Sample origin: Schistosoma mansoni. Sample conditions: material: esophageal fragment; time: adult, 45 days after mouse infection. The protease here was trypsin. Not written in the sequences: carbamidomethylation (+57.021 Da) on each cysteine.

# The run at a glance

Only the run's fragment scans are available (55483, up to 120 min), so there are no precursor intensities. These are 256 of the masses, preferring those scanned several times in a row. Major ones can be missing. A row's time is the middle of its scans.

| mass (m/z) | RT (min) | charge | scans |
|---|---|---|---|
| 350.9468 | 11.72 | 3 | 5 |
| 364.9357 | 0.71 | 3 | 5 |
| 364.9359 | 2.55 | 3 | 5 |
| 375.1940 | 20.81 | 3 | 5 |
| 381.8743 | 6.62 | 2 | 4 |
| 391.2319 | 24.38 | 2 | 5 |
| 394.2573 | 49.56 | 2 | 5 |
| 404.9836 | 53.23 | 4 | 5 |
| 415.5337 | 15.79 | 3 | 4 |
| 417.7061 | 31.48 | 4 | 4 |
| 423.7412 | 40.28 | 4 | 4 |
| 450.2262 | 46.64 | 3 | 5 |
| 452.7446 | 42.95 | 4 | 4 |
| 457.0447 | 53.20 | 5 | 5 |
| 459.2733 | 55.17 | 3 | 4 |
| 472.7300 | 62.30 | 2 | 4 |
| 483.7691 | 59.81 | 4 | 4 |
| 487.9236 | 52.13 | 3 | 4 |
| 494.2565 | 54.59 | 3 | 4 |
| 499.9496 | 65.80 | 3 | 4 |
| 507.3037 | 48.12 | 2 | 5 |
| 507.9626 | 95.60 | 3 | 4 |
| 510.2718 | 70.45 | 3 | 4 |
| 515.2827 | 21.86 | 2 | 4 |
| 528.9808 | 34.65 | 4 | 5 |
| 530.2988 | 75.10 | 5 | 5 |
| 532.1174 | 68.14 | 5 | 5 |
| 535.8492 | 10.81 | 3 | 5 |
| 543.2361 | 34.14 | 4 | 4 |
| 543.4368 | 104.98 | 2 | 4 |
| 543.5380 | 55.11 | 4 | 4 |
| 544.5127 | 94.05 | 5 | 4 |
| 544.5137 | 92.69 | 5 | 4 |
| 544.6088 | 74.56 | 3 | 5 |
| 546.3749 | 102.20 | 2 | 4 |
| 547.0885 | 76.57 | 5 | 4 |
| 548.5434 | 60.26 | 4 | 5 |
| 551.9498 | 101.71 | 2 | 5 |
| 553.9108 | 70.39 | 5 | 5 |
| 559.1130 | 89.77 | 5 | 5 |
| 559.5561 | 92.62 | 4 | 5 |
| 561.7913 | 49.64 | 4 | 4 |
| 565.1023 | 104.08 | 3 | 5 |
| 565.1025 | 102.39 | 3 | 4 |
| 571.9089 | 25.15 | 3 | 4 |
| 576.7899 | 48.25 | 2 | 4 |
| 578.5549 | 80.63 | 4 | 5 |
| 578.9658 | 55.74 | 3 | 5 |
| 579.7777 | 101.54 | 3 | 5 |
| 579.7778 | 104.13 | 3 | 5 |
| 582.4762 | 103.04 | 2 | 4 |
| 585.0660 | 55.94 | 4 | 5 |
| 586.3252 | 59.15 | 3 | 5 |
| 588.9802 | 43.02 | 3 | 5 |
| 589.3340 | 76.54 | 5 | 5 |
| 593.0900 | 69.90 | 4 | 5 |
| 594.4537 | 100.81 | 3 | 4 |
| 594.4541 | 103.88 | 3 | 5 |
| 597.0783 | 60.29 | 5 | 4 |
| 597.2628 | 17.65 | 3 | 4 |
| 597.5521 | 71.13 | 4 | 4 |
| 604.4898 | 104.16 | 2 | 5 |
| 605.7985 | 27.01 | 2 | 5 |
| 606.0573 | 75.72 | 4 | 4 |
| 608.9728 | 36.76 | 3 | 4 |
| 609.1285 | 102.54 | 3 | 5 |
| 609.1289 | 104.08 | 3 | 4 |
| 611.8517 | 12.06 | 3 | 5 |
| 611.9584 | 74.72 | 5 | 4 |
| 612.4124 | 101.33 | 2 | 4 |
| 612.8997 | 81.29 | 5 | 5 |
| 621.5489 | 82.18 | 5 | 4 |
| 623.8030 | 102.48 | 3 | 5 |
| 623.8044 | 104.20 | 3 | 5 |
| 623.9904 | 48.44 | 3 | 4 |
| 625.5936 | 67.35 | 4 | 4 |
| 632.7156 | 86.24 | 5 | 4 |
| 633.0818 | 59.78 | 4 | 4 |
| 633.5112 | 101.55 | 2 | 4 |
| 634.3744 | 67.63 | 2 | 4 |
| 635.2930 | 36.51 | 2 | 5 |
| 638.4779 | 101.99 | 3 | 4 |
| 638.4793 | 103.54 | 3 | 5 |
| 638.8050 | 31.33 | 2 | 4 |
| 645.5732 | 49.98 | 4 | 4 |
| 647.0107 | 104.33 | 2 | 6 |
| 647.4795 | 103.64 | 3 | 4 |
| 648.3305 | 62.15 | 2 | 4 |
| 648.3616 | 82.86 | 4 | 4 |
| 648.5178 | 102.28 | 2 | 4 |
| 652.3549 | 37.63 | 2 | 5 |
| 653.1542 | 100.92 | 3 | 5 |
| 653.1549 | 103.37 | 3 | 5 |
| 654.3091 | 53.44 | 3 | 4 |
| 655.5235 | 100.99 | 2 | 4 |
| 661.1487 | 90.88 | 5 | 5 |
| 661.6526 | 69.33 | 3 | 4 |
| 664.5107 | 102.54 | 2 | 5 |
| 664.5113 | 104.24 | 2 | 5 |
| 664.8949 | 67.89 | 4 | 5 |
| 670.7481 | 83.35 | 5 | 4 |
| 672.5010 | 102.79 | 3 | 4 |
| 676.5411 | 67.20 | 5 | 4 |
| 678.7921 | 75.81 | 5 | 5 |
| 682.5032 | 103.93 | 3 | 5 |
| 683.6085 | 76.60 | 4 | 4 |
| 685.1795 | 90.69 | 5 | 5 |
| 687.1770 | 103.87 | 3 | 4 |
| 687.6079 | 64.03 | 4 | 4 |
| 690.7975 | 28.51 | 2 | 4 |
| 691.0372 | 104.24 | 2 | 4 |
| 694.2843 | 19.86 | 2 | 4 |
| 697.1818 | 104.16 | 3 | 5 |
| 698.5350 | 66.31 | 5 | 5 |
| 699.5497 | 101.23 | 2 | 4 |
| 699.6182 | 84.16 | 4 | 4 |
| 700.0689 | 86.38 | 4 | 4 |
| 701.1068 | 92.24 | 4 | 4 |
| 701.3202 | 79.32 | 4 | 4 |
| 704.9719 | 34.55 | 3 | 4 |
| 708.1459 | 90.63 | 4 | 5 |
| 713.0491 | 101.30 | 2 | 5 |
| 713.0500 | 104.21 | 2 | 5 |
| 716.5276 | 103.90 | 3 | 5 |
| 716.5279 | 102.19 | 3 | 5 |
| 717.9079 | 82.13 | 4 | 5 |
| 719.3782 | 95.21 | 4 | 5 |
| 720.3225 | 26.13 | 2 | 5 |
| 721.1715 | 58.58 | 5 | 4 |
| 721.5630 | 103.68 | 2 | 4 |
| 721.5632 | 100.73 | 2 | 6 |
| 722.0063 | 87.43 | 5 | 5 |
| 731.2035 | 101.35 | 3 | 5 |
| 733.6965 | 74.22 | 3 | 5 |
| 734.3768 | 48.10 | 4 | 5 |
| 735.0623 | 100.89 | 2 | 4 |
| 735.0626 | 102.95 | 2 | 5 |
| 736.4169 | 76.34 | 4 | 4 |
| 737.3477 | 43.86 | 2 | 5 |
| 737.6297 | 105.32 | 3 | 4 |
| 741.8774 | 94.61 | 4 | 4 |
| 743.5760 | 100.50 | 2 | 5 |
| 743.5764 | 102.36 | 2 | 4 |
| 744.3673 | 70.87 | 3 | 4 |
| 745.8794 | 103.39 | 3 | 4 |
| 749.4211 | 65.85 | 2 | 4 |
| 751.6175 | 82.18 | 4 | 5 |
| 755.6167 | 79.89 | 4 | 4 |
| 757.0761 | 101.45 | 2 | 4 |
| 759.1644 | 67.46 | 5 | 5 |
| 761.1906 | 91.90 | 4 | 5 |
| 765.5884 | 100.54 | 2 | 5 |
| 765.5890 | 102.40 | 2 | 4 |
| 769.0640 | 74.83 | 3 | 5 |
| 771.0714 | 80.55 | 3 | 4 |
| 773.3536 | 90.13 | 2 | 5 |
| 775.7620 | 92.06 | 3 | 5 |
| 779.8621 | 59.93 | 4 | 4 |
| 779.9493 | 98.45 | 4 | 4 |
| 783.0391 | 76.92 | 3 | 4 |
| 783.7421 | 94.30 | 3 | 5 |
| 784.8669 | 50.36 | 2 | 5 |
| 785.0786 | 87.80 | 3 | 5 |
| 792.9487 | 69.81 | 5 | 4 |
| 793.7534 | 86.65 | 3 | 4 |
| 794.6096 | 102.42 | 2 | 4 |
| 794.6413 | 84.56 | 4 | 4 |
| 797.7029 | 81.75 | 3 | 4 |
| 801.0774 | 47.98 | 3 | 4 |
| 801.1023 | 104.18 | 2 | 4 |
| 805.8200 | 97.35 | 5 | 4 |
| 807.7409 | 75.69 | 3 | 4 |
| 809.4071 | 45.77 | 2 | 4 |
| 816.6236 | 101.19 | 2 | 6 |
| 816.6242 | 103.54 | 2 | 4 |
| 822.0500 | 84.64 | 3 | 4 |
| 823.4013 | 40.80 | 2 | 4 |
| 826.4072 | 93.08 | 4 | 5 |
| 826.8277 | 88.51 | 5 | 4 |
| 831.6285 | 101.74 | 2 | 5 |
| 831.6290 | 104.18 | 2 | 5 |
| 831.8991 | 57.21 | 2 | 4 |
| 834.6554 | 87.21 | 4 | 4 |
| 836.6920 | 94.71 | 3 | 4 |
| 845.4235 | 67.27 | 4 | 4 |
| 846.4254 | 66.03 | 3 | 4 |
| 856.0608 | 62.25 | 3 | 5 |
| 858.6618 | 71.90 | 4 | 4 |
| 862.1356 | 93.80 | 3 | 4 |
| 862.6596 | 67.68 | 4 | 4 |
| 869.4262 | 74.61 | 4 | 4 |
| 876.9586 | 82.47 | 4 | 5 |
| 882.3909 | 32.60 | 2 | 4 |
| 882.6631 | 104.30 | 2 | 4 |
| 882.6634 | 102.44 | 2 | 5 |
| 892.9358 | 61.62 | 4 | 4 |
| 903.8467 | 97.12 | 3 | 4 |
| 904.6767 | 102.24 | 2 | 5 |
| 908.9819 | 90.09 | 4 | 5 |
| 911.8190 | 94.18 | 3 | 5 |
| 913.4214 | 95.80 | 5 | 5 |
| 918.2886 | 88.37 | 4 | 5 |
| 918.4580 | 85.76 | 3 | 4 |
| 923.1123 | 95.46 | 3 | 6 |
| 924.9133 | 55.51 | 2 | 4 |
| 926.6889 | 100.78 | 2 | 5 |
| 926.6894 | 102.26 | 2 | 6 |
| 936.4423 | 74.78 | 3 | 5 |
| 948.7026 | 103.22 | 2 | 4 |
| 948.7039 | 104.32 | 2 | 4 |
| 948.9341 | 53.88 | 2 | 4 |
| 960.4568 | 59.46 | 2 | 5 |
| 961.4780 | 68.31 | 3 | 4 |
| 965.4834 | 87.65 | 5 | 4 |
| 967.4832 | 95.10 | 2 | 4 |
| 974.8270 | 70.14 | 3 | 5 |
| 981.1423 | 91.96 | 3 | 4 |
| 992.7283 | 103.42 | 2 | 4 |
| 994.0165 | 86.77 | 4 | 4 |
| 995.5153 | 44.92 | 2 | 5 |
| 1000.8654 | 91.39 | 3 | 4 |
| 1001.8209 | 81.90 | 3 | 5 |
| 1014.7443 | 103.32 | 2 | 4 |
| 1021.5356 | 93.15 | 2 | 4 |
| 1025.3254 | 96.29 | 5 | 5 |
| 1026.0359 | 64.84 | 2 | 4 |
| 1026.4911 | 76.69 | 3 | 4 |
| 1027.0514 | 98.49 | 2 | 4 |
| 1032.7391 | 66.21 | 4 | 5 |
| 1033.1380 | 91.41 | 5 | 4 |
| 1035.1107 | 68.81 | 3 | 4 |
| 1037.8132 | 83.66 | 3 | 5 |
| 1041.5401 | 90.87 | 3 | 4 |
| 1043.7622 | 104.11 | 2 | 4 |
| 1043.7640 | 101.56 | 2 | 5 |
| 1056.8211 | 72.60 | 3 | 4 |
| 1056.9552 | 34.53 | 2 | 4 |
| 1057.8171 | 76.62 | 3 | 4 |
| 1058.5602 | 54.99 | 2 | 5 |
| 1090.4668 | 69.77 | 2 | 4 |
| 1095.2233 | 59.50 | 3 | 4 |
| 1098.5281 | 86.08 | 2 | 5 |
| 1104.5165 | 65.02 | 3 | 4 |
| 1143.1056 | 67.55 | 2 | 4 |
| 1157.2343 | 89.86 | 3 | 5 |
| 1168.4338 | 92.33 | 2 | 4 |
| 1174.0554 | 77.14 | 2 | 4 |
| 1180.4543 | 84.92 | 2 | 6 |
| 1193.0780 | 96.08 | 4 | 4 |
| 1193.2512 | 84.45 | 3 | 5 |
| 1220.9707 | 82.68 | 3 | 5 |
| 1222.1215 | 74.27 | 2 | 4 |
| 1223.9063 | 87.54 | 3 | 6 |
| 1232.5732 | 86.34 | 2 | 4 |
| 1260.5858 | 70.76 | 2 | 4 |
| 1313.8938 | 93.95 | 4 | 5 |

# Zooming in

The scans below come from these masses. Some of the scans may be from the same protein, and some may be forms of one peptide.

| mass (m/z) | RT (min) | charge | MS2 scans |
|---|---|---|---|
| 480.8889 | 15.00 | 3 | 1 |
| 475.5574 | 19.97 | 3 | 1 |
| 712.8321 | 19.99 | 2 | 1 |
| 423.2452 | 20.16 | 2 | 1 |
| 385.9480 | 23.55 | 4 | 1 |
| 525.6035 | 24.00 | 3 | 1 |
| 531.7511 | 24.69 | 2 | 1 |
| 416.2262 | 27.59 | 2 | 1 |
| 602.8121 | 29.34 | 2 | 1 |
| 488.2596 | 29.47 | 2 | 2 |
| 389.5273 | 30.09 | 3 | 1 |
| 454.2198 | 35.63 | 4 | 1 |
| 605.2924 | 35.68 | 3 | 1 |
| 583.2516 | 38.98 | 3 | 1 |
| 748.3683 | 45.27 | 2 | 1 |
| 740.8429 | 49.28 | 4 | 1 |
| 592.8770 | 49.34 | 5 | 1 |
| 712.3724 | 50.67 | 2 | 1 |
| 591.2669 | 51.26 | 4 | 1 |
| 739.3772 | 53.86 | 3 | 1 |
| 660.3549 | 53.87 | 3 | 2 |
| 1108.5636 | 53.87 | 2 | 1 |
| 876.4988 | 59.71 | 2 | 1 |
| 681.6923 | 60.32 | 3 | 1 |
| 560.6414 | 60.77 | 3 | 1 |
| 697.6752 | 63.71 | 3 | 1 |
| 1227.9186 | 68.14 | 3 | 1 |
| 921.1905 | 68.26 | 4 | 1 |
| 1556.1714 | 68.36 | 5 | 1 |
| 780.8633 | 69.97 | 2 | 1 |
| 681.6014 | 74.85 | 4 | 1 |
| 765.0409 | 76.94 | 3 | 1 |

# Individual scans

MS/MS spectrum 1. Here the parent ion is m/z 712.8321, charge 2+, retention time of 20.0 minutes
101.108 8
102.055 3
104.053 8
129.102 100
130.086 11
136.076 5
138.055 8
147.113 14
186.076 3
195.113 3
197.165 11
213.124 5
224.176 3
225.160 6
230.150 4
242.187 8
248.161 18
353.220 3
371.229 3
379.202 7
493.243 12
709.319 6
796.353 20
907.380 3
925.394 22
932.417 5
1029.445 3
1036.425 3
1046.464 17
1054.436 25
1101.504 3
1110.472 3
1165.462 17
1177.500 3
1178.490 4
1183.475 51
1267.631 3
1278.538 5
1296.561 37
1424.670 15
Interpretation: KLEEESSENMTK (prob. 0.99)
Fragment annotation: y1-H2O (129.102), y10 (1183.475), y11 (1296.561), y9 (1054.436), y8 (925.394), y7 (796.353), y2 (248.161), b9 (1046.464), y10-H2O (1165.462), y1 (147.113), y4 (493.243), y1-NH3 (130.086), a1 (101.108), immonium M (104.053), b2 (242.187), y3 (379.202), y6 (709.319), b2-NH3 (225.160), b8 (932.417), b11 (1278.538), y2-H2O (230.150), b2-H2O (224.176), b10 (1177.500), y8-H2O (907.380), immonium E (102.055), b9-NH3 (1029.445), b3 (371.229), b3-H2O (353.220), y9-H2O (1036.425)

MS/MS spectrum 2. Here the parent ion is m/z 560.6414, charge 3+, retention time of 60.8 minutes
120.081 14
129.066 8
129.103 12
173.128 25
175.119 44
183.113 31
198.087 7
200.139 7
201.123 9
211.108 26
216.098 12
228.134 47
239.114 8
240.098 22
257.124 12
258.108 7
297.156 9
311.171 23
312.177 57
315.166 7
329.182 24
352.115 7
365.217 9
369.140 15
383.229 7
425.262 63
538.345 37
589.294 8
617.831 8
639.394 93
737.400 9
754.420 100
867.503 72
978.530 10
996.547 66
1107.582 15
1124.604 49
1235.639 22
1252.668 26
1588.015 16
Interpretation: LNTVQQELDTLIHR (prob. 0.99)
Fragment annotation: y6 (754.420), y5 (639.394), y7 (867.503), y8 (996.547), y3 (425.262), y2 (312.177), y9 (1124.604), b2 (228.134), y1 (175.119), y4 (538.345), internal TV-H2O (183.113), y10 (1252.668), b2-NH3 (211.108), internal TV-CO (173.128), b3 (329.182), b3-H2O (311.171), y10-NH3 (1235.639), internal QE-H2O (240.098), y9-NH3 (1107.582), internal QQ (257.124), internal NT (216.098), y8-H2O (978.530), internal TV (201.123), internal NTV-H2O (297.156), y6-NH3 (737.400), y10-H2O^2+ (617.831), a2 (200.139), internal NT-H2O (198.087), internal NTV (315.166), internal QE (258.108)

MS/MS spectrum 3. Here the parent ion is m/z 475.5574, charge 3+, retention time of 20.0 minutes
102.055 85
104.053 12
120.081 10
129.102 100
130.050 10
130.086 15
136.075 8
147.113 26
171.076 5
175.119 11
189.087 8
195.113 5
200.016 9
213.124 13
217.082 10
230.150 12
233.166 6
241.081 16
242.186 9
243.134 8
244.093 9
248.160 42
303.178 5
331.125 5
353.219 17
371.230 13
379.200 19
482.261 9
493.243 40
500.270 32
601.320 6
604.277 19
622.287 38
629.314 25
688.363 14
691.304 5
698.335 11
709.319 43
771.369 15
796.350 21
The same neutral mass as scan 1, at another charge and at about the same time. The peaks in common include that scan's b2, b3, y1, y2, y3, y4, y6 and y7.
Interpretation: KLEEESSENMTK (prob. 0.99)
Fragment annotation: y1-H2O (129.102), immonium E (102.055), y6 (709.319), y2 (248.160), y4 (493.243), y5 (622.287), b4 (500.270), y1 (147.113), b5 (629.314), y7 (796.350), y5-H2O (604.277), y3 (379.200), b3-H2O (353.219), y1-NH3 (130.086), b3 (371.230), y2-H2O (230.150), immonium M (104.053), b6-H2O (698.335), internal ES (217.082), b4-H2O (482.261), b2 (242.186), internal EN (244.093), internal LE (243.134), internal ES-CO (189.087), a5 (601.320), internal SEN (331.125), y6-H2O (691.304)

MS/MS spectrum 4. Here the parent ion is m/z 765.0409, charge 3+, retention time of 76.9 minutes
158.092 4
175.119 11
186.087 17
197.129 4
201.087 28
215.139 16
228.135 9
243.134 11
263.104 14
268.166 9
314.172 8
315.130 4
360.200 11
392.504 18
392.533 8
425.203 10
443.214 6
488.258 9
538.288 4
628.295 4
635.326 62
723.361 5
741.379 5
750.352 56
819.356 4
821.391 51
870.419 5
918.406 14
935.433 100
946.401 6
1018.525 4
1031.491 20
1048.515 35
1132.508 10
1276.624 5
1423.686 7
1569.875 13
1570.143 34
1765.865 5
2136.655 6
Interpretation: ELAEINAEFDILNADFQNAR (prob. 0.99)
Fragment annotation: y8 (935.433), y5 (635.326), y6 (750.352), y7 (821.391), y9 (1048.515), internal AE (201.087), y9-NH3 (1031.491), internal NA (186.087), a2 (215.139), y8-NH3 (918.406), internal FD (263.104), b2 (243.134), y1 (175.119), y3 (360.200), b10 (1132.508), b4-H2O (425.203), y4 (488.258), internal IN (228.135), b3 (314.172), y12 (1423.686), b4 (443.214), b8 (870.419), b7-H2O (723.361), y11 (1276.624), b7 (741.379), internal NAE (315.130), b5-H2O (538.288), y1-NH3 (158.092)

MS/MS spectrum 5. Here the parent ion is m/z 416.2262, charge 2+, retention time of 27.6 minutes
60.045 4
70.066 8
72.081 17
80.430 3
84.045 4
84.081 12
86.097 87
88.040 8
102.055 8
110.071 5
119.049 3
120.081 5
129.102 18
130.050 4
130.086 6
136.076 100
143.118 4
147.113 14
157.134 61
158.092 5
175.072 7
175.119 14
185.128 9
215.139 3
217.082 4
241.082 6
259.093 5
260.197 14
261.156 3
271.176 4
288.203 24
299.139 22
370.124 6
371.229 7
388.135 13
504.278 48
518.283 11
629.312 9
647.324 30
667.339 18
Interpretation: ALEEEIK (prob. 0.95)
Fragment annotation: immonium L/I (86.097), a2 (157.134), y5 (647.324), y1-H2O (129.102), y2 (260.197), y1 (147.113), internal EEE (388.135), immonium K-NH3 (84.081), y4 (518.283), y5-H2O (629.312), b2 (185.128), immonium E (102.055), y3-H2O (371.229), internal EEE-H2O (370.124), internal EE-H2O (241.082), y1-NH3 (130.086), internal EE (259.093), immonium E-H2O (84.045)

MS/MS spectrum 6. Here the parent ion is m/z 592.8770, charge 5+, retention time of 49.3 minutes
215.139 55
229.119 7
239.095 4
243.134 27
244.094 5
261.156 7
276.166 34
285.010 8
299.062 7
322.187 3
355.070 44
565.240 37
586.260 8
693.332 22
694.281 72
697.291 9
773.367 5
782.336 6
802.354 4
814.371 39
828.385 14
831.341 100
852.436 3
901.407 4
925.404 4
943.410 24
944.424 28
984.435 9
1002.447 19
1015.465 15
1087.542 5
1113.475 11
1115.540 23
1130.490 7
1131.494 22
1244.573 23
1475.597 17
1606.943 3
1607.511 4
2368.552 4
Interpretation: LEAERDNLDSTLKDTEDALHECETR (prob. 0.98)
Fragment annotation: y6 (831.341), y5 (694.281), a2 (215.139), y4 (565.240), y2 (276.166), y7 (944.424), b2 (243.134), b11 (1244.573), y12 (1475.597), y8 (1015.465), b7 (828.385), y9 (1130.490), internal LD (229.119), y13^2+ (802.354), internal ALH (322.187)

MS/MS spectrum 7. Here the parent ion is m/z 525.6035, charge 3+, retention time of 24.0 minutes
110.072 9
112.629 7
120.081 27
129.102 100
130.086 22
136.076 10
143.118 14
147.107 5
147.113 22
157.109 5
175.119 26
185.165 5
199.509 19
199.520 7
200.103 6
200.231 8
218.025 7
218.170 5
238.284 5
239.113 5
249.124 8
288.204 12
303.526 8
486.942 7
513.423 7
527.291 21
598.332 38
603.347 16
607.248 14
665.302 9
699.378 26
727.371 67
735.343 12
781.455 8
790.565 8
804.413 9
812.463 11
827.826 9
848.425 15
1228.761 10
Interpretation: RQLEAELKDCNAK (prob. 0.99)
Fragment annotation: y1-H2O (129.102), b6 (727.371), b5 (598.332), a6 (699.378), y1 (147.113), y1-NH3 (130.086), b4 (527.291), y7 (848.425), y5 (607.248), y6 (735.343)

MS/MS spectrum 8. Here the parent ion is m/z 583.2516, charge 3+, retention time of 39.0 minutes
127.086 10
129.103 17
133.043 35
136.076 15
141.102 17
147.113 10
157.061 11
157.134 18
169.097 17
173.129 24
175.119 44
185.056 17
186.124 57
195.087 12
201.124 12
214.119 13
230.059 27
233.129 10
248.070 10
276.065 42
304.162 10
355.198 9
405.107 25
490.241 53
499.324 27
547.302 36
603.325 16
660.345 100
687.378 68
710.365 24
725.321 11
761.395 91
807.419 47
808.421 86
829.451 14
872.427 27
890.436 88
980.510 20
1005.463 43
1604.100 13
Interpretation: unassigned

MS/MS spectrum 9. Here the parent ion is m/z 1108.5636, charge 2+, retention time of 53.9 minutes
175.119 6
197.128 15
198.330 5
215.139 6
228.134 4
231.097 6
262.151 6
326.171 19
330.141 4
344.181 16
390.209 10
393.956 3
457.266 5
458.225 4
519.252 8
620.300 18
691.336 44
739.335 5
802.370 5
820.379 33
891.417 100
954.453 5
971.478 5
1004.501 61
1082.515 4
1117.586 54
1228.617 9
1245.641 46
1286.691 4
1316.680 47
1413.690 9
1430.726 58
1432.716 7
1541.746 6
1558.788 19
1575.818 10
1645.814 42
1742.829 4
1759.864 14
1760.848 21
Interpretation: ITELNSQNAQLIAEATEQSR (prob. 0.99)
Fragment annotation: y8 (891.417), y9 (1004.501), y13 (1430.726), y10 (1117.586), y12 (1316.680), y11 (1245.641), y6 (691.336), y15 (1645.814), y7 (820.379), y14 (1558.788), b3-H2O (326.171), y5 (620.300), b3 (344.181), b2-H2O (197.128), y16 (1759.864), y3 (390.209), y11-NH3 (1228.617), y13-NH3 (1413.690), y4 (519.252), y1 (175.119), y14-NH3 (1541.746), internal TE (231.097), b2 (215.139), y2 (262.151), b9 (971.478), y7-H2O (802.370), b9-NH3 (954.453), b4 (457.266), y16-NH3 (1742.829), b10-NH3 (1082.515), internal NSQ (330.141), internal LN (228.134), internal TELN (458.225)

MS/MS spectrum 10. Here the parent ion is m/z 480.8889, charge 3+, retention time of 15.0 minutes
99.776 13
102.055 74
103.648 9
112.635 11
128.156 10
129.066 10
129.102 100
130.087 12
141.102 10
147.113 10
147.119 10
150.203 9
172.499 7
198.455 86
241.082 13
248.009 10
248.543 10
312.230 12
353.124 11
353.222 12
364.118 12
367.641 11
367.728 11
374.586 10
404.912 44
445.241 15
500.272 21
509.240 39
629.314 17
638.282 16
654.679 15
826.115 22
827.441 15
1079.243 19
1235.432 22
Against scan 3, this peptide measures about 15.99 Da heavier. The peaks in common include scan 3's b4, b5 and y1. Moved by the same mass: that scan's y4 to 509.240, y5 to 638.282.
Interpretation: KLEEESSENM[Oxidation]TK (prob. 0.90)
Fragment annotation: y1-H2O (129.102), immonium E (102.055), y4 (509.240), b4 (500.272), b5 (629.314), y5 (638.282), y4-CH4SO (445.241), b3-H2O (353.222), y1-NH3 (130.087), y1 (147.113)

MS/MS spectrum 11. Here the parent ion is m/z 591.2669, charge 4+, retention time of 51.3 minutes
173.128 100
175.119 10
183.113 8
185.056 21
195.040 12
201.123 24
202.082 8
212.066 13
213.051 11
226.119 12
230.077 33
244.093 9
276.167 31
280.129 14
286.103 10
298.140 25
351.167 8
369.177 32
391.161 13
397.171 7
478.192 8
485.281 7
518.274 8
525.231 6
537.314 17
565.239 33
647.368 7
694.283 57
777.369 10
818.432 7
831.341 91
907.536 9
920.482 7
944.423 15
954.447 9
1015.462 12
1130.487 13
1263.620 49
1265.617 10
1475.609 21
Relative to scan 6, this peptide measures about 598.31 Da lighter. Shared peaks include that scan's y2, y4, y5, y6, y7, y8, y9 and y12. Moved by the same mass: scan 6's b7 to 230.077 (b2 here).
Interpretation: DNLDSTLKDTEDALHECETR (prob. 0.99)
Fragment annotation: y6 (831.341), y5 (694.283), b2 (230.077), y4 (565.239), y2 (276.167), y12 (1475.609), y7 (944.423), b2-H2O (212.066), y9 (1130.487), y8 (1015.462), b2-NH3 (213.051), y1 (175.119), a2 (202.082)

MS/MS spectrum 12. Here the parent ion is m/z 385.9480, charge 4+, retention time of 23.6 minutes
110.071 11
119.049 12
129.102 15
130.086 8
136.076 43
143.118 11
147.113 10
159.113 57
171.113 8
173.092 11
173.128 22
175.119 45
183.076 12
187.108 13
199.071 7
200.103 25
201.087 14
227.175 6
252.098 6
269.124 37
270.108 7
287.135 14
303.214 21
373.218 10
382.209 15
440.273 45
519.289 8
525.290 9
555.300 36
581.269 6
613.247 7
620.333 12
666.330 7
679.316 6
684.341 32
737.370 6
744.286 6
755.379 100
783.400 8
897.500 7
Interpretation: AQSIAESVAEDHKR (prob. 0.99)
Fragment annotation: y6 (755.379), internal SV-CO (159.113), y1 (175.119), y3 (440.273), b3-H2O (269.124), y4 (555.300), y5 (684.341), b2 (200.103), y2 (303.214), b4-H2O (382.209), internal AE (201.087), b3 (287.135), internal SV (187.108), b2-NH3 (183.076), internal VA-CO (143.118), internal AE-CO (173.092), immonium H (110.071), internal VA (171.113), y5-H2O (666.330), b3-NH3 (270.108), y6-H2O (737.370)

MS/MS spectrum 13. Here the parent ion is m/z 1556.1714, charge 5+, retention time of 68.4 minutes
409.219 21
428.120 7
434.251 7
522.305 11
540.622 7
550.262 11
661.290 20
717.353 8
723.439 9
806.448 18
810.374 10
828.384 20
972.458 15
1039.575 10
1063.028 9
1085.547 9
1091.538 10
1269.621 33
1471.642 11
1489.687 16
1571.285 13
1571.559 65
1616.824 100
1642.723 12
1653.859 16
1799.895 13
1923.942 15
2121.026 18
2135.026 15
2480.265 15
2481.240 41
Interpretation: none found

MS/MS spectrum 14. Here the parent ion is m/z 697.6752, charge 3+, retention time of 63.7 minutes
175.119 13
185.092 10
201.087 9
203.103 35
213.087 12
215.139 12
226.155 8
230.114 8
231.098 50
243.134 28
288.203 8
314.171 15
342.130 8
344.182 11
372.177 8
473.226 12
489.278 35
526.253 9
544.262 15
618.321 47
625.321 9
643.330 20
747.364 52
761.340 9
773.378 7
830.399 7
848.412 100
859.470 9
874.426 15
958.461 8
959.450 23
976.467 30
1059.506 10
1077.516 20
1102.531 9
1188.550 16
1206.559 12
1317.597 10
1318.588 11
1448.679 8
Interpretation: TELEAVLEETQTEESNLR (prob. 0.99)
Fragment annotation: y7 (848.412), y6 (747.364), b2 (231.098), y5 (618.321), a2 (203.103), y4 (489.278), y8 (976.467), internal EL (243.134), y8-NH3 (959.450), y9 (1077.516), b6 (643.330), y10-H2O (1188.550), internal LEA (314.171), y15^2+ (874.426), b5 (544.262), y1 (175.119), y10 (1206.559), b4 (473.226), internal EL-CO (215.139), b2-H2O (213.087), y11-NH3 (1318.588), b3 (344.182), y11-H2O (1317.597), y9-H2O (1059.506), b5-H2O (526.253), b6-H2O (625.321), internal EA (201.087), y12 (1448.679), y2 (288.203), internal TQ (230.114), y8-H2O (958.461), internal ELE (372.177), y7-H2O (830.399)

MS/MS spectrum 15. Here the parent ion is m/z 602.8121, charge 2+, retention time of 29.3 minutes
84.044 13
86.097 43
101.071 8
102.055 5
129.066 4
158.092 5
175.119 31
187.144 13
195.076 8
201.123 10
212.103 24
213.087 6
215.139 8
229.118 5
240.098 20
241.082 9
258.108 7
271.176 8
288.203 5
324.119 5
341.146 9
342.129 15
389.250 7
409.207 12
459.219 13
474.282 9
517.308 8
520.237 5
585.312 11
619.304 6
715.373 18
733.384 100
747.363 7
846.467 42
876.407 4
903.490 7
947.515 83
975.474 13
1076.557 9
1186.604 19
Interpretation: QETLESQTIR (prob. 0.99)
Fragment annotation: y6 (733.384), y8 (947.515), immonium L/I (86.097), y7 (846.467), y1 (175.119), b2-H2O (240.098), y6-H2O (715.373), b3-NH3 (342.129), immonium E-H2O (84.044), internal TL-CO (187.144), y9 (1076.557), b3-H2O (341.146), b2-NH3 (241.082), a1 (101.071), y4 (517.308), internal TL (215.139), y2-NH3 (271.176), y3 (389.250), b2 (258.108), immonium E (102.055), y1-NH3 (158.092), y2 (288.203)

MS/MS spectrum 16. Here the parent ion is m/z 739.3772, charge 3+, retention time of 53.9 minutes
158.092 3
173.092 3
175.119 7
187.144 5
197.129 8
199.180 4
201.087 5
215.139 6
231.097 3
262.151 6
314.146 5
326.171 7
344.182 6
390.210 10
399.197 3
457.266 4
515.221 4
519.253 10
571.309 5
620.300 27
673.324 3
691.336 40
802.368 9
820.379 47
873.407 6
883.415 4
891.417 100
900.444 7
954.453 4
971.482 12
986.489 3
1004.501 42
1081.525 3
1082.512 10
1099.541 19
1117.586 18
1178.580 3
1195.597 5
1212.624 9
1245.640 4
Same neutral mass as scan 9, at another charge and at about the same time. The peaks in common include scan 9's y4, y5, y6, y7, y8, y9, y10 and y11.
Interpretation: ITELNSQNAQLIAEATEQSR (prob. 0.99)
Fragment annotation: y8 (891.417), y7 (820.379), y9 (1004.501), y6 (691.336), y5 (620.300), b10 (1099.541), y10 (1117.586), b9 (971.482), y3 (390.210), b10-NH3 (1082.512), y4 (519.253), y7-H2O (802.368), b11 (1212.624), b2-H2O (197.129), y1 (175.119), b8 (900.444), b3-H2O (326.171), b2 (215.139), y8-H2O (873.407), y2 (262.151), b3 (344.182), b5 (571.309), internal AE (201.087), a2 (187.144), b11-NH3 (1195.597), internal QNA (314.146), y11 (1245.640), b9-NH3 (954.453), b4 (457.266), b8-NH3 (883.415), internal TE (231.097), y9-H2O (986.489), y1-NH3 (158.092), y6-H2O (673.324), b10-H2O (1081.525), internal AT (173.092)

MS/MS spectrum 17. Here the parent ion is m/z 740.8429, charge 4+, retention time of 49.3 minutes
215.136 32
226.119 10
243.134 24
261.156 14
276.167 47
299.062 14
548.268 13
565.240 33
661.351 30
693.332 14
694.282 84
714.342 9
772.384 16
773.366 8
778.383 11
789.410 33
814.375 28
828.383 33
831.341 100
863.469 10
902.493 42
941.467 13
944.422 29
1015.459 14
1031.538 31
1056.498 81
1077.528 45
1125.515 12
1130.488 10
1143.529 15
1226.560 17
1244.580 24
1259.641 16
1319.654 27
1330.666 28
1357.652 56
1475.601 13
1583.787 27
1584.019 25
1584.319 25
Same neutral mass as scan 6, at another charge and at about the same time. Shared peaks include scan 6's y2, y4, y5, y6, y7, y8, y9 and y12.
Interpretation: LEAERDNLDSTLKDTEDALHECETR (prob. 0.99)
Fragment annotation: y6 (831.341), y5 (694.282), b9 (1056.498), b12 (1357.652), y2 (276.167), y4 (565.240), b7 (828.383), a2 (215.136), y7 (944.422), b11 (1244.580), b2 (243.134), b11-H2O (1226.560), b10 (1143.529), y8 (1015.459), y12 (1475.601), b8 (941.467), b10-H2O (1125.515), y9 (1130.488), b6 (714.342)
Probable second peptide in the scan: KRYESNIADLEIQLDTANK [z=3] - y2 (261.156), y5 (548.268), y6 (661.351), b6 (778.383), y7 (789.410), y8 (902.493), y9 (1031.538), b9 (1077.528), y11 (1259.641), b11 (1319.654)

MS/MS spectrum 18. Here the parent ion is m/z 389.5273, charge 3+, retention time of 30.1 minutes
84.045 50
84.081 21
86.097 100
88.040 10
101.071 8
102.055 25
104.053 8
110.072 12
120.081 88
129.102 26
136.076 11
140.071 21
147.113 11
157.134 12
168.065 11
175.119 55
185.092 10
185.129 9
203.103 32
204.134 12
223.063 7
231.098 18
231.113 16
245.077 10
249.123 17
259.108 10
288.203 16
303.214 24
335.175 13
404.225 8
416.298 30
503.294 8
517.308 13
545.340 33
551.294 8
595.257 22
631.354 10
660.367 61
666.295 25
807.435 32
Interpretation: TEEFDELKR (prob. 0.99)
Fragment annotation: immonium L/I (86.097), immonium F (120.081), y5 (660.367), y1 (175.119), immonium E-H2O (84.045), y4 (545.340), a2 (203.103), y6 (807.435), y3 (416.298), immonium E (102.055), y2 (303.214), immonium K-NH3 (84.081), b2 (231.098), immonium D (88.040), internal DE (245.077), y6^2+ (404.225)

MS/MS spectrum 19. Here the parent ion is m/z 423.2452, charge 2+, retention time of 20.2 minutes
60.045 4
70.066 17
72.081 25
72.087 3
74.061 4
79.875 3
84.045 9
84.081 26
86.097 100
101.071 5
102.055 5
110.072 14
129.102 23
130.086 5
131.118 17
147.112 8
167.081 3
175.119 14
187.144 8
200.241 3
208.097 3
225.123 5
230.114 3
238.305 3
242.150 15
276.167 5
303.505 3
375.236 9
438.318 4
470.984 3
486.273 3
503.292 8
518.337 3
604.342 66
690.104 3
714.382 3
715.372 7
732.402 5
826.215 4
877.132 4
Interpretation: LQTQVTR (prob. 0.99)
Fragment annotation: immonium L/I (86.097), y5 (604.342), immonium V (72.081), b2 (242.150), y1 (175.119), y3 (375.236), immonium Q-NH3 (84.045), y4 (503.292), y6-NH3 (715.372), y2 (276.167), y6 (732.402), b2-NH3 (225.123), immonium Q (101.071), immonium T (74.061), internal QT (230.114)

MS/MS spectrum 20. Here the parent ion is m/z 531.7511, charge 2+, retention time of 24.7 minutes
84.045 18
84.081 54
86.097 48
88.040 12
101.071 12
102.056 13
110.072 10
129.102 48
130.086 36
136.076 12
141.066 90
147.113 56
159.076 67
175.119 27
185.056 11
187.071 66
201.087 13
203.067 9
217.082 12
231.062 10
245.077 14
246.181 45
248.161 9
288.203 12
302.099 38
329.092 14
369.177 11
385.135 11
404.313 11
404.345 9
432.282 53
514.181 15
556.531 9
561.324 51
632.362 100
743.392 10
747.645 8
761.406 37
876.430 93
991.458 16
Interpretation: ADDEAESVVK (prob. 0.99)
Fragment annotation: y6 (632.362), y8 (876.430), a2 (159.076), b2 (187.071), y1 (147.113), immonium K-NH3 (84.081), y4 (432.282), y5 (561.324), y1-H2O (129.102), y2 (246.181), b3 (302.099), y7 (761.406), y1-NH3 (130.086), immonium E-H2O (84.045), y9 (991.458), internal DE (245.077), internal EA (201.087), immonium E (102.056), internal ES (217.082), immonium D (88.040), y7-H2O (743.392), internal DD (231.062), internal DD-CO (203.067)

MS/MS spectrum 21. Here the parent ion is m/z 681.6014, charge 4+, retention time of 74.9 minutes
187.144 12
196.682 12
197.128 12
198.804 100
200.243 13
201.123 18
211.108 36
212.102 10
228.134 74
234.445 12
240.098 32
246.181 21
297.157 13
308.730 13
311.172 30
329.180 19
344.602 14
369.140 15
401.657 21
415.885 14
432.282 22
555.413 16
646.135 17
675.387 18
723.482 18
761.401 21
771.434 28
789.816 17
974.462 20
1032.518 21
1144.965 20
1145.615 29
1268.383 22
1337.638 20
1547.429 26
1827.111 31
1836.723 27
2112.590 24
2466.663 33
Against scan 20, the neutral mass is about 1660.89 Da heavier. The peaks in common include scan 20's y2, y4 and y7.
Interpretation: LNTVQQELDTLIHRADDEAESVVK (prob. 0.60)
Fragment annotation: b2 (228.134), b2-NH3 (211.108), b3-H2O (311.172), y4 (432.282), y7 (761.401), y2 (246.181), y12-H2O (1337.638), b3 (329.180)

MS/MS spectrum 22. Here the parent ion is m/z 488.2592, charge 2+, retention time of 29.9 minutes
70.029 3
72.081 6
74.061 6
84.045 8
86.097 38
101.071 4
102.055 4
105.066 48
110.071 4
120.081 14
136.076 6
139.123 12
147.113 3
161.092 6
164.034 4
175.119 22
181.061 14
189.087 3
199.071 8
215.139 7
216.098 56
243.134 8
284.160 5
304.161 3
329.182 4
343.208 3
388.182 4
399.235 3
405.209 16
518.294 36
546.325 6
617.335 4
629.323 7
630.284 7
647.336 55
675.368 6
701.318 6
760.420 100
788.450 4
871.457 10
Interpretation: SQLEITER (prob. 0.99)
Fragment annotation: y6 (760.420), b2 (216.098), y5 (647.336), immonium L/I (86.097), y4 (518.294), y1 (175.119), y3 (405.209), y7-NH3 (871.457), immonium E-H2O (84.045), internal LE (243.134), b2-NH3 (199.071), internal IT (215.139), y5-H2O (629.323), immonium T (74.061), b3 (329.182), immonium E (102.055), y3-NH3 (388.182), immonium Q (101.071), y2 (304.161)

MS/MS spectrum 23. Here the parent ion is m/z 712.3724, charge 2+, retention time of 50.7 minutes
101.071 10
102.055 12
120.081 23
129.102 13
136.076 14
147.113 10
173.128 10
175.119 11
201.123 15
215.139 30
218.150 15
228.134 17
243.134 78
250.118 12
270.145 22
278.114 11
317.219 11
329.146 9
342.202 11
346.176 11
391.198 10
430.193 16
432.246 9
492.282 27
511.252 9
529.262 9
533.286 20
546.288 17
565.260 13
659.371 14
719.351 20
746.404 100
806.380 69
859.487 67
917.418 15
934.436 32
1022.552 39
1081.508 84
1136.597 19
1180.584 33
Interpretation: SSLNYISINDVAK (prob. 0.99)
Fragment annotation: y7 (746.404), y8 (859.487), y9 (1022.552), b3-H2O (270.145), y10 (1136.597), y5 (546.288), internal SIND (430.193), y2-NH3 (201.123), y2 (218.150), immonium Y (136.076), y6 (659.371), b5 (565.260), y1-H2O (129.102), y3 (317.219), y1 (147.113), internal LNY (391.198), y5-NH3 (529.262), internal NDV (329.146), y4 (432.246)
Probable second peptide in the scan: IEVFQSGEGMGIR [z=2] - y1 (175.119), b2 (243.134), b3 (342.202), y5 (533.286), y7 (719.351), y8 (806.380), y9 (934.436), y10 (1081.508), y11 (1180.584)

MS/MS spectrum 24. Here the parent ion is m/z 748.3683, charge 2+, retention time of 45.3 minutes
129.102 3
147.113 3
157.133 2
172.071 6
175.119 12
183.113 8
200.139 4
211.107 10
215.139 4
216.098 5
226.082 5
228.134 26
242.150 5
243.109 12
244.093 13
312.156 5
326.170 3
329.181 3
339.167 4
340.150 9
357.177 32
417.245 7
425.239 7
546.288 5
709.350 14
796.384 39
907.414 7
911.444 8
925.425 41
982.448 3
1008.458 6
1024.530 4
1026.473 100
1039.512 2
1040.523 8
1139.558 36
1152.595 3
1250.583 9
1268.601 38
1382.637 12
Interpretation: INELTESYELER (prob. 0.99)
Fragment annotation: y8 (1026.473), y7 (925.425), y6 (796.384), y10 (1268.601), y9 (1139.558), b3 (357.177), b2 (228.134), y5 (709.350), internal NE (244.093), y11 (1382.637), y1 (175.119), b2-NH3 (211.107), b3-NH3 (340.150), y10-H2O (1250.583), y3 (417.245), y7-H2O (907.414), y8-H2O (1008.458), internal NE-H2O (226.082), internal NE-CO (216.098), y4 (546.288), b3-H2O (339.167), internal LT (215.139), a2 (200.139), a3 (329.181)

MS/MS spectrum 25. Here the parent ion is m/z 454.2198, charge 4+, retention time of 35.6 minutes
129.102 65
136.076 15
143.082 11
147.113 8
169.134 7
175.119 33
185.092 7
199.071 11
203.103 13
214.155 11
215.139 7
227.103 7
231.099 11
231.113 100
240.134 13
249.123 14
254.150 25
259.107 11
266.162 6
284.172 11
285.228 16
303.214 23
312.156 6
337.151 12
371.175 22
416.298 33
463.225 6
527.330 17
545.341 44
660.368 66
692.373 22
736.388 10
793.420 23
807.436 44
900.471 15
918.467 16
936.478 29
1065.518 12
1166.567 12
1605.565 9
Compared with scan 18, this peptide measures about 647.29 Da heavier. Recurring here: scan 18's y1, y2, y3, y4, y5 and y6.
Interpretation: EFNEKTEEFDELKR (prob. 0.99)
Fragment annotation: y5 (660.368), y6 (807.436), y4 (545.341), y3 (416.298), y1 (175.119), y7 (936.478), y2 (303.214), y4-H2O (527.330), y7-H2O (918.467), a2 (249.123), internal TE-CO (203.103), y9 (1166.567), y8 (1065.518), internal TE (231.099), b2-H2O (259.107)

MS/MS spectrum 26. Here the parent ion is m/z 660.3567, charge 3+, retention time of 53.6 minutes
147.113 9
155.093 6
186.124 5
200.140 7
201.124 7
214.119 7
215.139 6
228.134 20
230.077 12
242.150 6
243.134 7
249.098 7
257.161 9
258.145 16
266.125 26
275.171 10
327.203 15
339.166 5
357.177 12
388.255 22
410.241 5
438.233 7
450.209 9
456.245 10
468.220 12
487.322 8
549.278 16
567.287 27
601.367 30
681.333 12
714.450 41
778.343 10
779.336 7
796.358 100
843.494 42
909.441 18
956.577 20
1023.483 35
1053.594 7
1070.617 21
Interpretation: HQTTVNDLNLEINVLQK (prob. 0.99)
Fragment annotation: b7 (796.358), y7 (843.494), y6 (714.450), b9 (1023.483), y5 (601.367), b5 (567.287), b2 (266.125), y3 (388.255), y9 (1070.617), y8 (956.577), internal LN (228.134), b8 (909.441), y2-NH3 (258.145), b5-H2O (549.278), internal INV (327.203), b4 (468.220), internal NLE (357.177), internal ND (230.077), b6 (681.333), y2 (275.171), internal DLNL (456.245), b7-H2O (778.343), b4-H2O (450.209), y2-H2O (257.161), y1 (147.113), y4 (487.322), b7-NH3 (779.336), y9-NH3 (1053.594), internal TV (201.124), internal LN-CO (200.140), internal VN (214.119), internal LE (243.134), b2-NH3 (249.098), internal LE-CO (215.139), internal LQ (242.150), internal NLE-H2O (339.166), internal VN-CO (186.124)

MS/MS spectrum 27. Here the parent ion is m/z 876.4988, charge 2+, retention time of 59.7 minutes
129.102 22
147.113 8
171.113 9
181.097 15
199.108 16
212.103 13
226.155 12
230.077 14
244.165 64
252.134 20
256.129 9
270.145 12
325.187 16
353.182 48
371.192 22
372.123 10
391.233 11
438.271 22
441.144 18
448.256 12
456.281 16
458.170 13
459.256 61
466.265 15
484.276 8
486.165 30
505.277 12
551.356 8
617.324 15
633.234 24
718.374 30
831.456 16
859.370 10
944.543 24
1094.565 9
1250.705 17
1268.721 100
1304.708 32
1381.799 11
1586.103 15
Interpretation: PTATLPNILITGTPGTGK (prob. 0.99)
Fragment annotation: y13 (1268.721), y5 (459.256), b4-H2O (353.182), y8 (718.374), y10 (944.543), b4 (371.192), y1-H2O (129.102), internal LPNI (438.271), b3-H2O (252.134), y13-H2O (1250.705), b2 (199.108), a5 (456.281), y9 (831.456), internal LPN (325.187), y7 (617.324), b5-H2O (466.265), b2-H2O (181.097), internal PN (212.103), b3 (270.145), y14 (1381.799), internal GTP (256.129), a2 (171.113), y1 (147.113), b5 (484.276), internal PNILI (551.356)

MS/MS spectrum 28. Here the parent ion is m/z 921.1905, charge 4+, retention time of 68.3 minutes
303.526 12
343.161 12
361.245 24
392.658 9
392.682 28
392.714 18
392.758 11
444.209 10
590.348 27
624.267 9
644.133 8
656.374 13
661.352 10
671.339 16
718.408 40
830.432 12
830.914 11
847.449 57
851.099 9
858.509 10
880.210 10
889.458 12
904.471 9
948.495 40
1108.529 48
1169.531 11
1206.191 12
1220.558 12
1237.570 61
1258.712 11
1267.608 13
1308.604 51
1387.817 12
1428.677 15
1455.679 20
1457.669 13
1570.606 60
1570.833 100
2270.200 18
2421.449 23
Interpretation: TKNQLANQCQEIQSQLDNLFAECTEQTQTIK (prob. 0.90)
Fragment annotation: y10 (1237.570), y7 (847.449), y11 (1308.604), y9 (1108.529), y6 (718.408), y8 (948.495), y5 (590.348), y3 (361.245), y12 (1455.679), b12 (1428.677), b6 (656.374), internal LDN (343.161), y10-NH3 (1220.558), y7-NH3 (830.432), b10-NH3 (1169.531), internal SQLD (444.209)

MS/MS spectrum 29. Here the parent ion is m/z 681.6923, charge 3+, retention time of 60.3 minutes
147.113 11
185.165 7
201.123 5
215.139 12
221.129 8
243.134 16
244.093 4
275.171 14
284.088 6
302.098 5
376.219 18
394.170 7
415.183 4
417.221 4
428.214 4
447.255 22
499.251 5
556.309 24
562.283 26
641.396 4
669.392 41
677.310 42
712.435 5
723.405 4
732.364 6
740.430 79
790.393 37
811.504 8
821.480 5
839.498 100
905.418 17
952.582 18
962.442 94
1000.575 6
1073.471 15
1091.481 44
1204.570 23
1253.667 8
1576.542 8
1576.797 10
Interpretation: KLEGQIAVLEGDLDDATGAK (prob. 0.99)
Fragment annotation: b8 (839.498), y10 (962.442), b7 (740.430), y11 (1091.481), y7 (677.310), b6 (669.392), y8 (790.393), y6 (562.283), b5 (556.309), y12 (1204.570), y5 (447.255), b9 (952.582), y4 (376.219), y9 (905.418), internal LE (243.134), y11-H2O (1073.471), y3 (275.171), internal LE-CO (215.139), y1 (147.113), a8 (811.504), b12 (1253.667), internal EGD-H2O (284.088), b8-H2O (821.480), a7 (712.435), internal EGD (302.098), y2-NH3 (201.123), a6 (641.396), b7-NH3 (723.405), internal LEGD (415.183), internal LEGQ (428.214)

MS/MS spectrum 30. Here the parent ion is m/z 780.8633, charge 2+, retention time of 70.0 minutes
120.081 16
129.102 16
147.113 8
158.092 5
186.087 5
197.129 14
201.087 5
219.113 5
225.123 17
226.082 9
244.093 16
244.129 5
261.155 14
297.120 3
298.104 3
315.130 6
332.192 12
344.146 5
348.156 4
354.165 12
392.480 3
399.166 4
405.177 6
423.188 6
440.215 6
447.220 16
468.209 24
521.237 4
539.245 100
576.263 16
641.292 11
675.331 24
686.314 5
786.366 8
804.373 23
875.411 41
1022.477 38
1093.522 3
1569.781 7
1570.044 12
Interpretation: [Gln->pyro-Glu]-QLENAFAEVEDANK (prob. 0.99)
Fragment annotation: b5 (539.245), y8 (875.411), y9 (1022.477), y6 (675.331), b4 (468.209), y7 (804.373), b2 (225.123), immonium F (120.081), y5 (576.263), internal EN (244.093), y1-H2O (129.102), y4 (447.220), a2 (197.129), y2 (261.155), y3 (332.192), b3 (354.165), internal EN-H2O (226.082), y1 (147.113), y7-H2O (786.366), a4 (440.215), internal ENA (315.130), b6 (686.314), internal AE (201.087), internal VED (344.146), internal NA (186.087), internal NA-CO (158.092), y2-NH3 (244.129), internal AF (219.113), internal FAE (348.156), b5-H2O (521.237), y10 (1093.522), internal ENA-H2O (297.120)

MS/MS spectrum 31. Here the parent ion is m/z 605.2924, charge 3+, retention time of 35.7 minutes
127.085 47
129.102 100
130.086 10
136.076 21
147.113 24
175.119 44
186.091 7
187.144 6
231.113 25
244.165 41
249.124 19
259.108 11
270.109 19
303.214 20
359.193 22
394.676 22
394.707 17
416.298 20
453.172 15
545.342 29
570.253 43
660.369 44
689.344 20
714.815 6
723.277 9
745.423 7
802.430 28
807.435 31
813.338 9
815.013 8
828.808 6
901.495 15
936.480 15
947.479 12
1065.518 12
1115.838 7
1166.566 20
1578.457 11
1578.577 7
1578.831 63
The same neutral mass as scan 25, in a different charge state and at about the same time. Recurring here: that scan's y2, y3, y4, y5, y6, y7, y8 and y9.
Interpretation: EFNEKTEEFDELKR (prob. 0.99)
Fragment annotation: y1 (175.119), y5 (660.369), y6 (807.435), y4 (545.342), internal EKT (359.193), y3 (416.298), y2 (303.214), y9 (1166.566), a2 (249.124), y7 (936.480), y8 (1065.518), b2-H2O (259.108)

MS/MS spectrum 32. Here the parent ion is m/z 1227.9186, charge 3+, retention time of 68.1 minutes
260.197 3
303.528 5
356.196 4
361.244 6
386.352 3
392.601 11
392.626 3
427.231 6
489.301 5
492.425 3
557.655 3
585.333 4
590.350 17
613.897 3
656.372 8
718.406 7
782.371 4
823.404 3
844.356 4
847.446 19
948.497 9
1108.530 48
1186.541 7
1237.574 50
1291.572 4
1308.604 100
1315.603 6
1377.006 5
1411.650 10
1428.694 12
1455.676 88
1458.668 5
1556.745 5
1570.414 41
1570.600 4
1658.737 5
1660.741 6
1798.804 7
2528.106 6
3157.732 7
The same neutral mass as scan 28, at another charge and at about the same time. The peaks in common include that scan's y5, y6, y7, y8, y9, y10, y11 and y12.
Interpretation: TKNQLANQCQEIQSQLDNLFAECTEQTQTIK (prob. 0.99)
Fragment annotation: y11 (1308.604), y12 (1455.676), y10 (1237.574), y9 (1108.530), y7 (847.446), y5 (590.350), b12 (1428.694), b12-NH3 (1411.650), y8 (948.497), b6 (656.372), y6 (718.406), y3 (361.244), b11 (1315.603), internal NQLA (427.231), y4 (489.301), b13 (1556.745), y11-NH3 (1291.572), b5 (585.333), y2 (260.197)

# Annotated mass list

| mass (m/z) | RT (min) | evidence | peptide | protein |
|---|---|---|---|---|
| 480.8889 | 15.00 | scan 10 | KLEEESSENM[Oxidation]TK | Paramyosin (A0A3Q0KEE5) |
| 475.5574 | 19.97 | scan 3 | KLEEESSENMTK | Paramyosin (A0A3Q0KEE5) |
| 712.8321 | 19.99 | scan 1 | KLEEESSENMTK | Paramyosin (A0A3Q0KEE5) |
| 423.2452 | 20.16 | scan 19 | LQTQVTR | Paramyosin (A0A3Q0KEE5) |
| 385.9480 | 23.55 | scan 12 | AQSIAESVAEDHKR | Paramyosin (A0A3Q0KEE5) |
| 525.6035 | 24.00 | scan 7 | RQLEAELKDCNAK | Paramyosin (A0A3Q0KEE5) |
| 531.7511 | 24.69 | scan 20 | ADDEAESVVK | Paramyosin (A0A3Q0KEE5) |
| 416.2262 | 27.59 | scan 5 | ALEEEIK | Paramyosin (A0A3Q0KEE5) |
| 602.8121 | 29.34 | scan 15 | QETLESQTIR | Paramyosin (A0A3Q0KEE5) |
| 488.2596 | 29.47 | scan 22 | SQLEITER | Paramyosin (A0A3Q0KEE5) |
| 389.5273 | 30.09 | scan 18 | TEEFDELKR | Paramyosin (A0A3Q0KEE5) |
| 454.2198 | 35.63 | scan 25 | EFNEKTEEFDELKR | Paramyosin (A0A3Q0KEE5) |
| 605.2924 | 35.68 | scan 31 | EFNEKTEEFDELKR | Paramyosin (A0A3Q0KEE5) |
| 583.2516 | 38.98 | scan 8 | unknown | - |
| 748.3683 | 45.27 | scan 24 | INELTESYELER | Paramyosin (A0A3Q0KEE5) |
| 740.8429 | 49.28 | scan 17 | LEAERDNLDSTLKDTEDALHECETR | Paramyosin (A0A3Q0KEE5) |
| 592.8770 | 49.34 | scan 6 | LEAERDNLDSTLKDTEDALHECETR | Paramyosin (A0A3Q0KEE5) |
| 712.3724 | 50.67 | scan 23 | SSLNYISINDVAK | Adenylate kinase isoenzyme 6 homolog (A0A3Q0KFS8) |
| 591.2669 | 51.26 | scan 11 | DNLDSTLKDTEDALHECETR | Paramyosin (A0A3Q0KEE5) |
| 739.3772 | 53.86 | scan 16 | ITELNSQNAQLIAEATEQSR | Paramyosin (A0A3Q0KEE5) |
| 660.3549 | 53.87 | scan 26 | HQTTVNDLNLEINVLQK | Paramyosin (A0A3Q0KEE5) |
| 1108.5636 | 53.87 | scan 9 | ITELNSQNAQLIAEATEQSR | Paramyosin (A0A3Q0KEE5) |
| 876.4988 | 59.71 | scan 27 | PTATLPNILITGTPGTGK | Adenylate kinase isoenzyme 6 homolog (A0A3Q0KFS8) |
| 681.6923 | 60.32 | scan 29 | KLEGQIAVLEGDLDDATGAK | Paramyosin (A0A3Q0KEE5) |
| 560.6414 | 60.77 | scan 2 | LNTVQQELDTLIHR | Paramyosin (A0A3Q0KEE5) |
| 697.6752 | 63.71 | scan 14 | TELEAVLEETQTEESNLR | Paramyosin (A0A3Q0KEE5) |
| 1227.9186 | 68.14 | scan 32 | TKNQLANQCQEIQSQLDNLFAECTEQTQTIK | Paramyosin (A0A3Q0KEE5) |
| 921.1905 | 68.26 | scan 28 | TKNQLANQCQEIQSQLDNLFAECTEQTQTIK | Paramyosin (A0A3Q0KEE5) |
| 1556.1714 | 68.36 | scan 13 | unknown | - |
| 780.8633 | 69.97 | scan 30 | [Gln->pyro-Glu]-QLENAFAEVEDANK | Paramyosin (A0A3Q0KEE5) |
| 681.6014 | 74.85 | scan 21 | LNTVQQELDTLIHRADDEAESVVK (uncertain) | Paramyosin (A0A3Q0KEE5), if the peptide is right |
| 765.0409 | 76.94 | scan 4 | ELAEINAEFDILNADFQNAR | Paramyosin (A0A3Q0KEE5) |

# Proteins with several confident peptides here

- Scans 1, 2, 3, 4, 5, 6, 7, 9, 10, 11, 12, 14, 15, 16, 17, 18, 19, 20, 22, 24, 25, 26, 28, 29, 30, 31 and 32: 21 peptides of Paramyosin (A0A3Q0KEE5). These scans cover residues 54-73, 115-131, 146-159, 168-177, 189-208, 223-243, 252-282, 297-310, 316-327, 336-366, 373-390, 452-476, 610-617, 621-632, 649-668 and 704-716 of its 932 residues. Scan 21 may belong here too.
- Scans 23 and 27: 2 peptides of Adenylate kinase isoenzyme 6 homolog (A0A3Q0KFS8). These scans cover residues 2-19 and 30-42 of its 174 residues.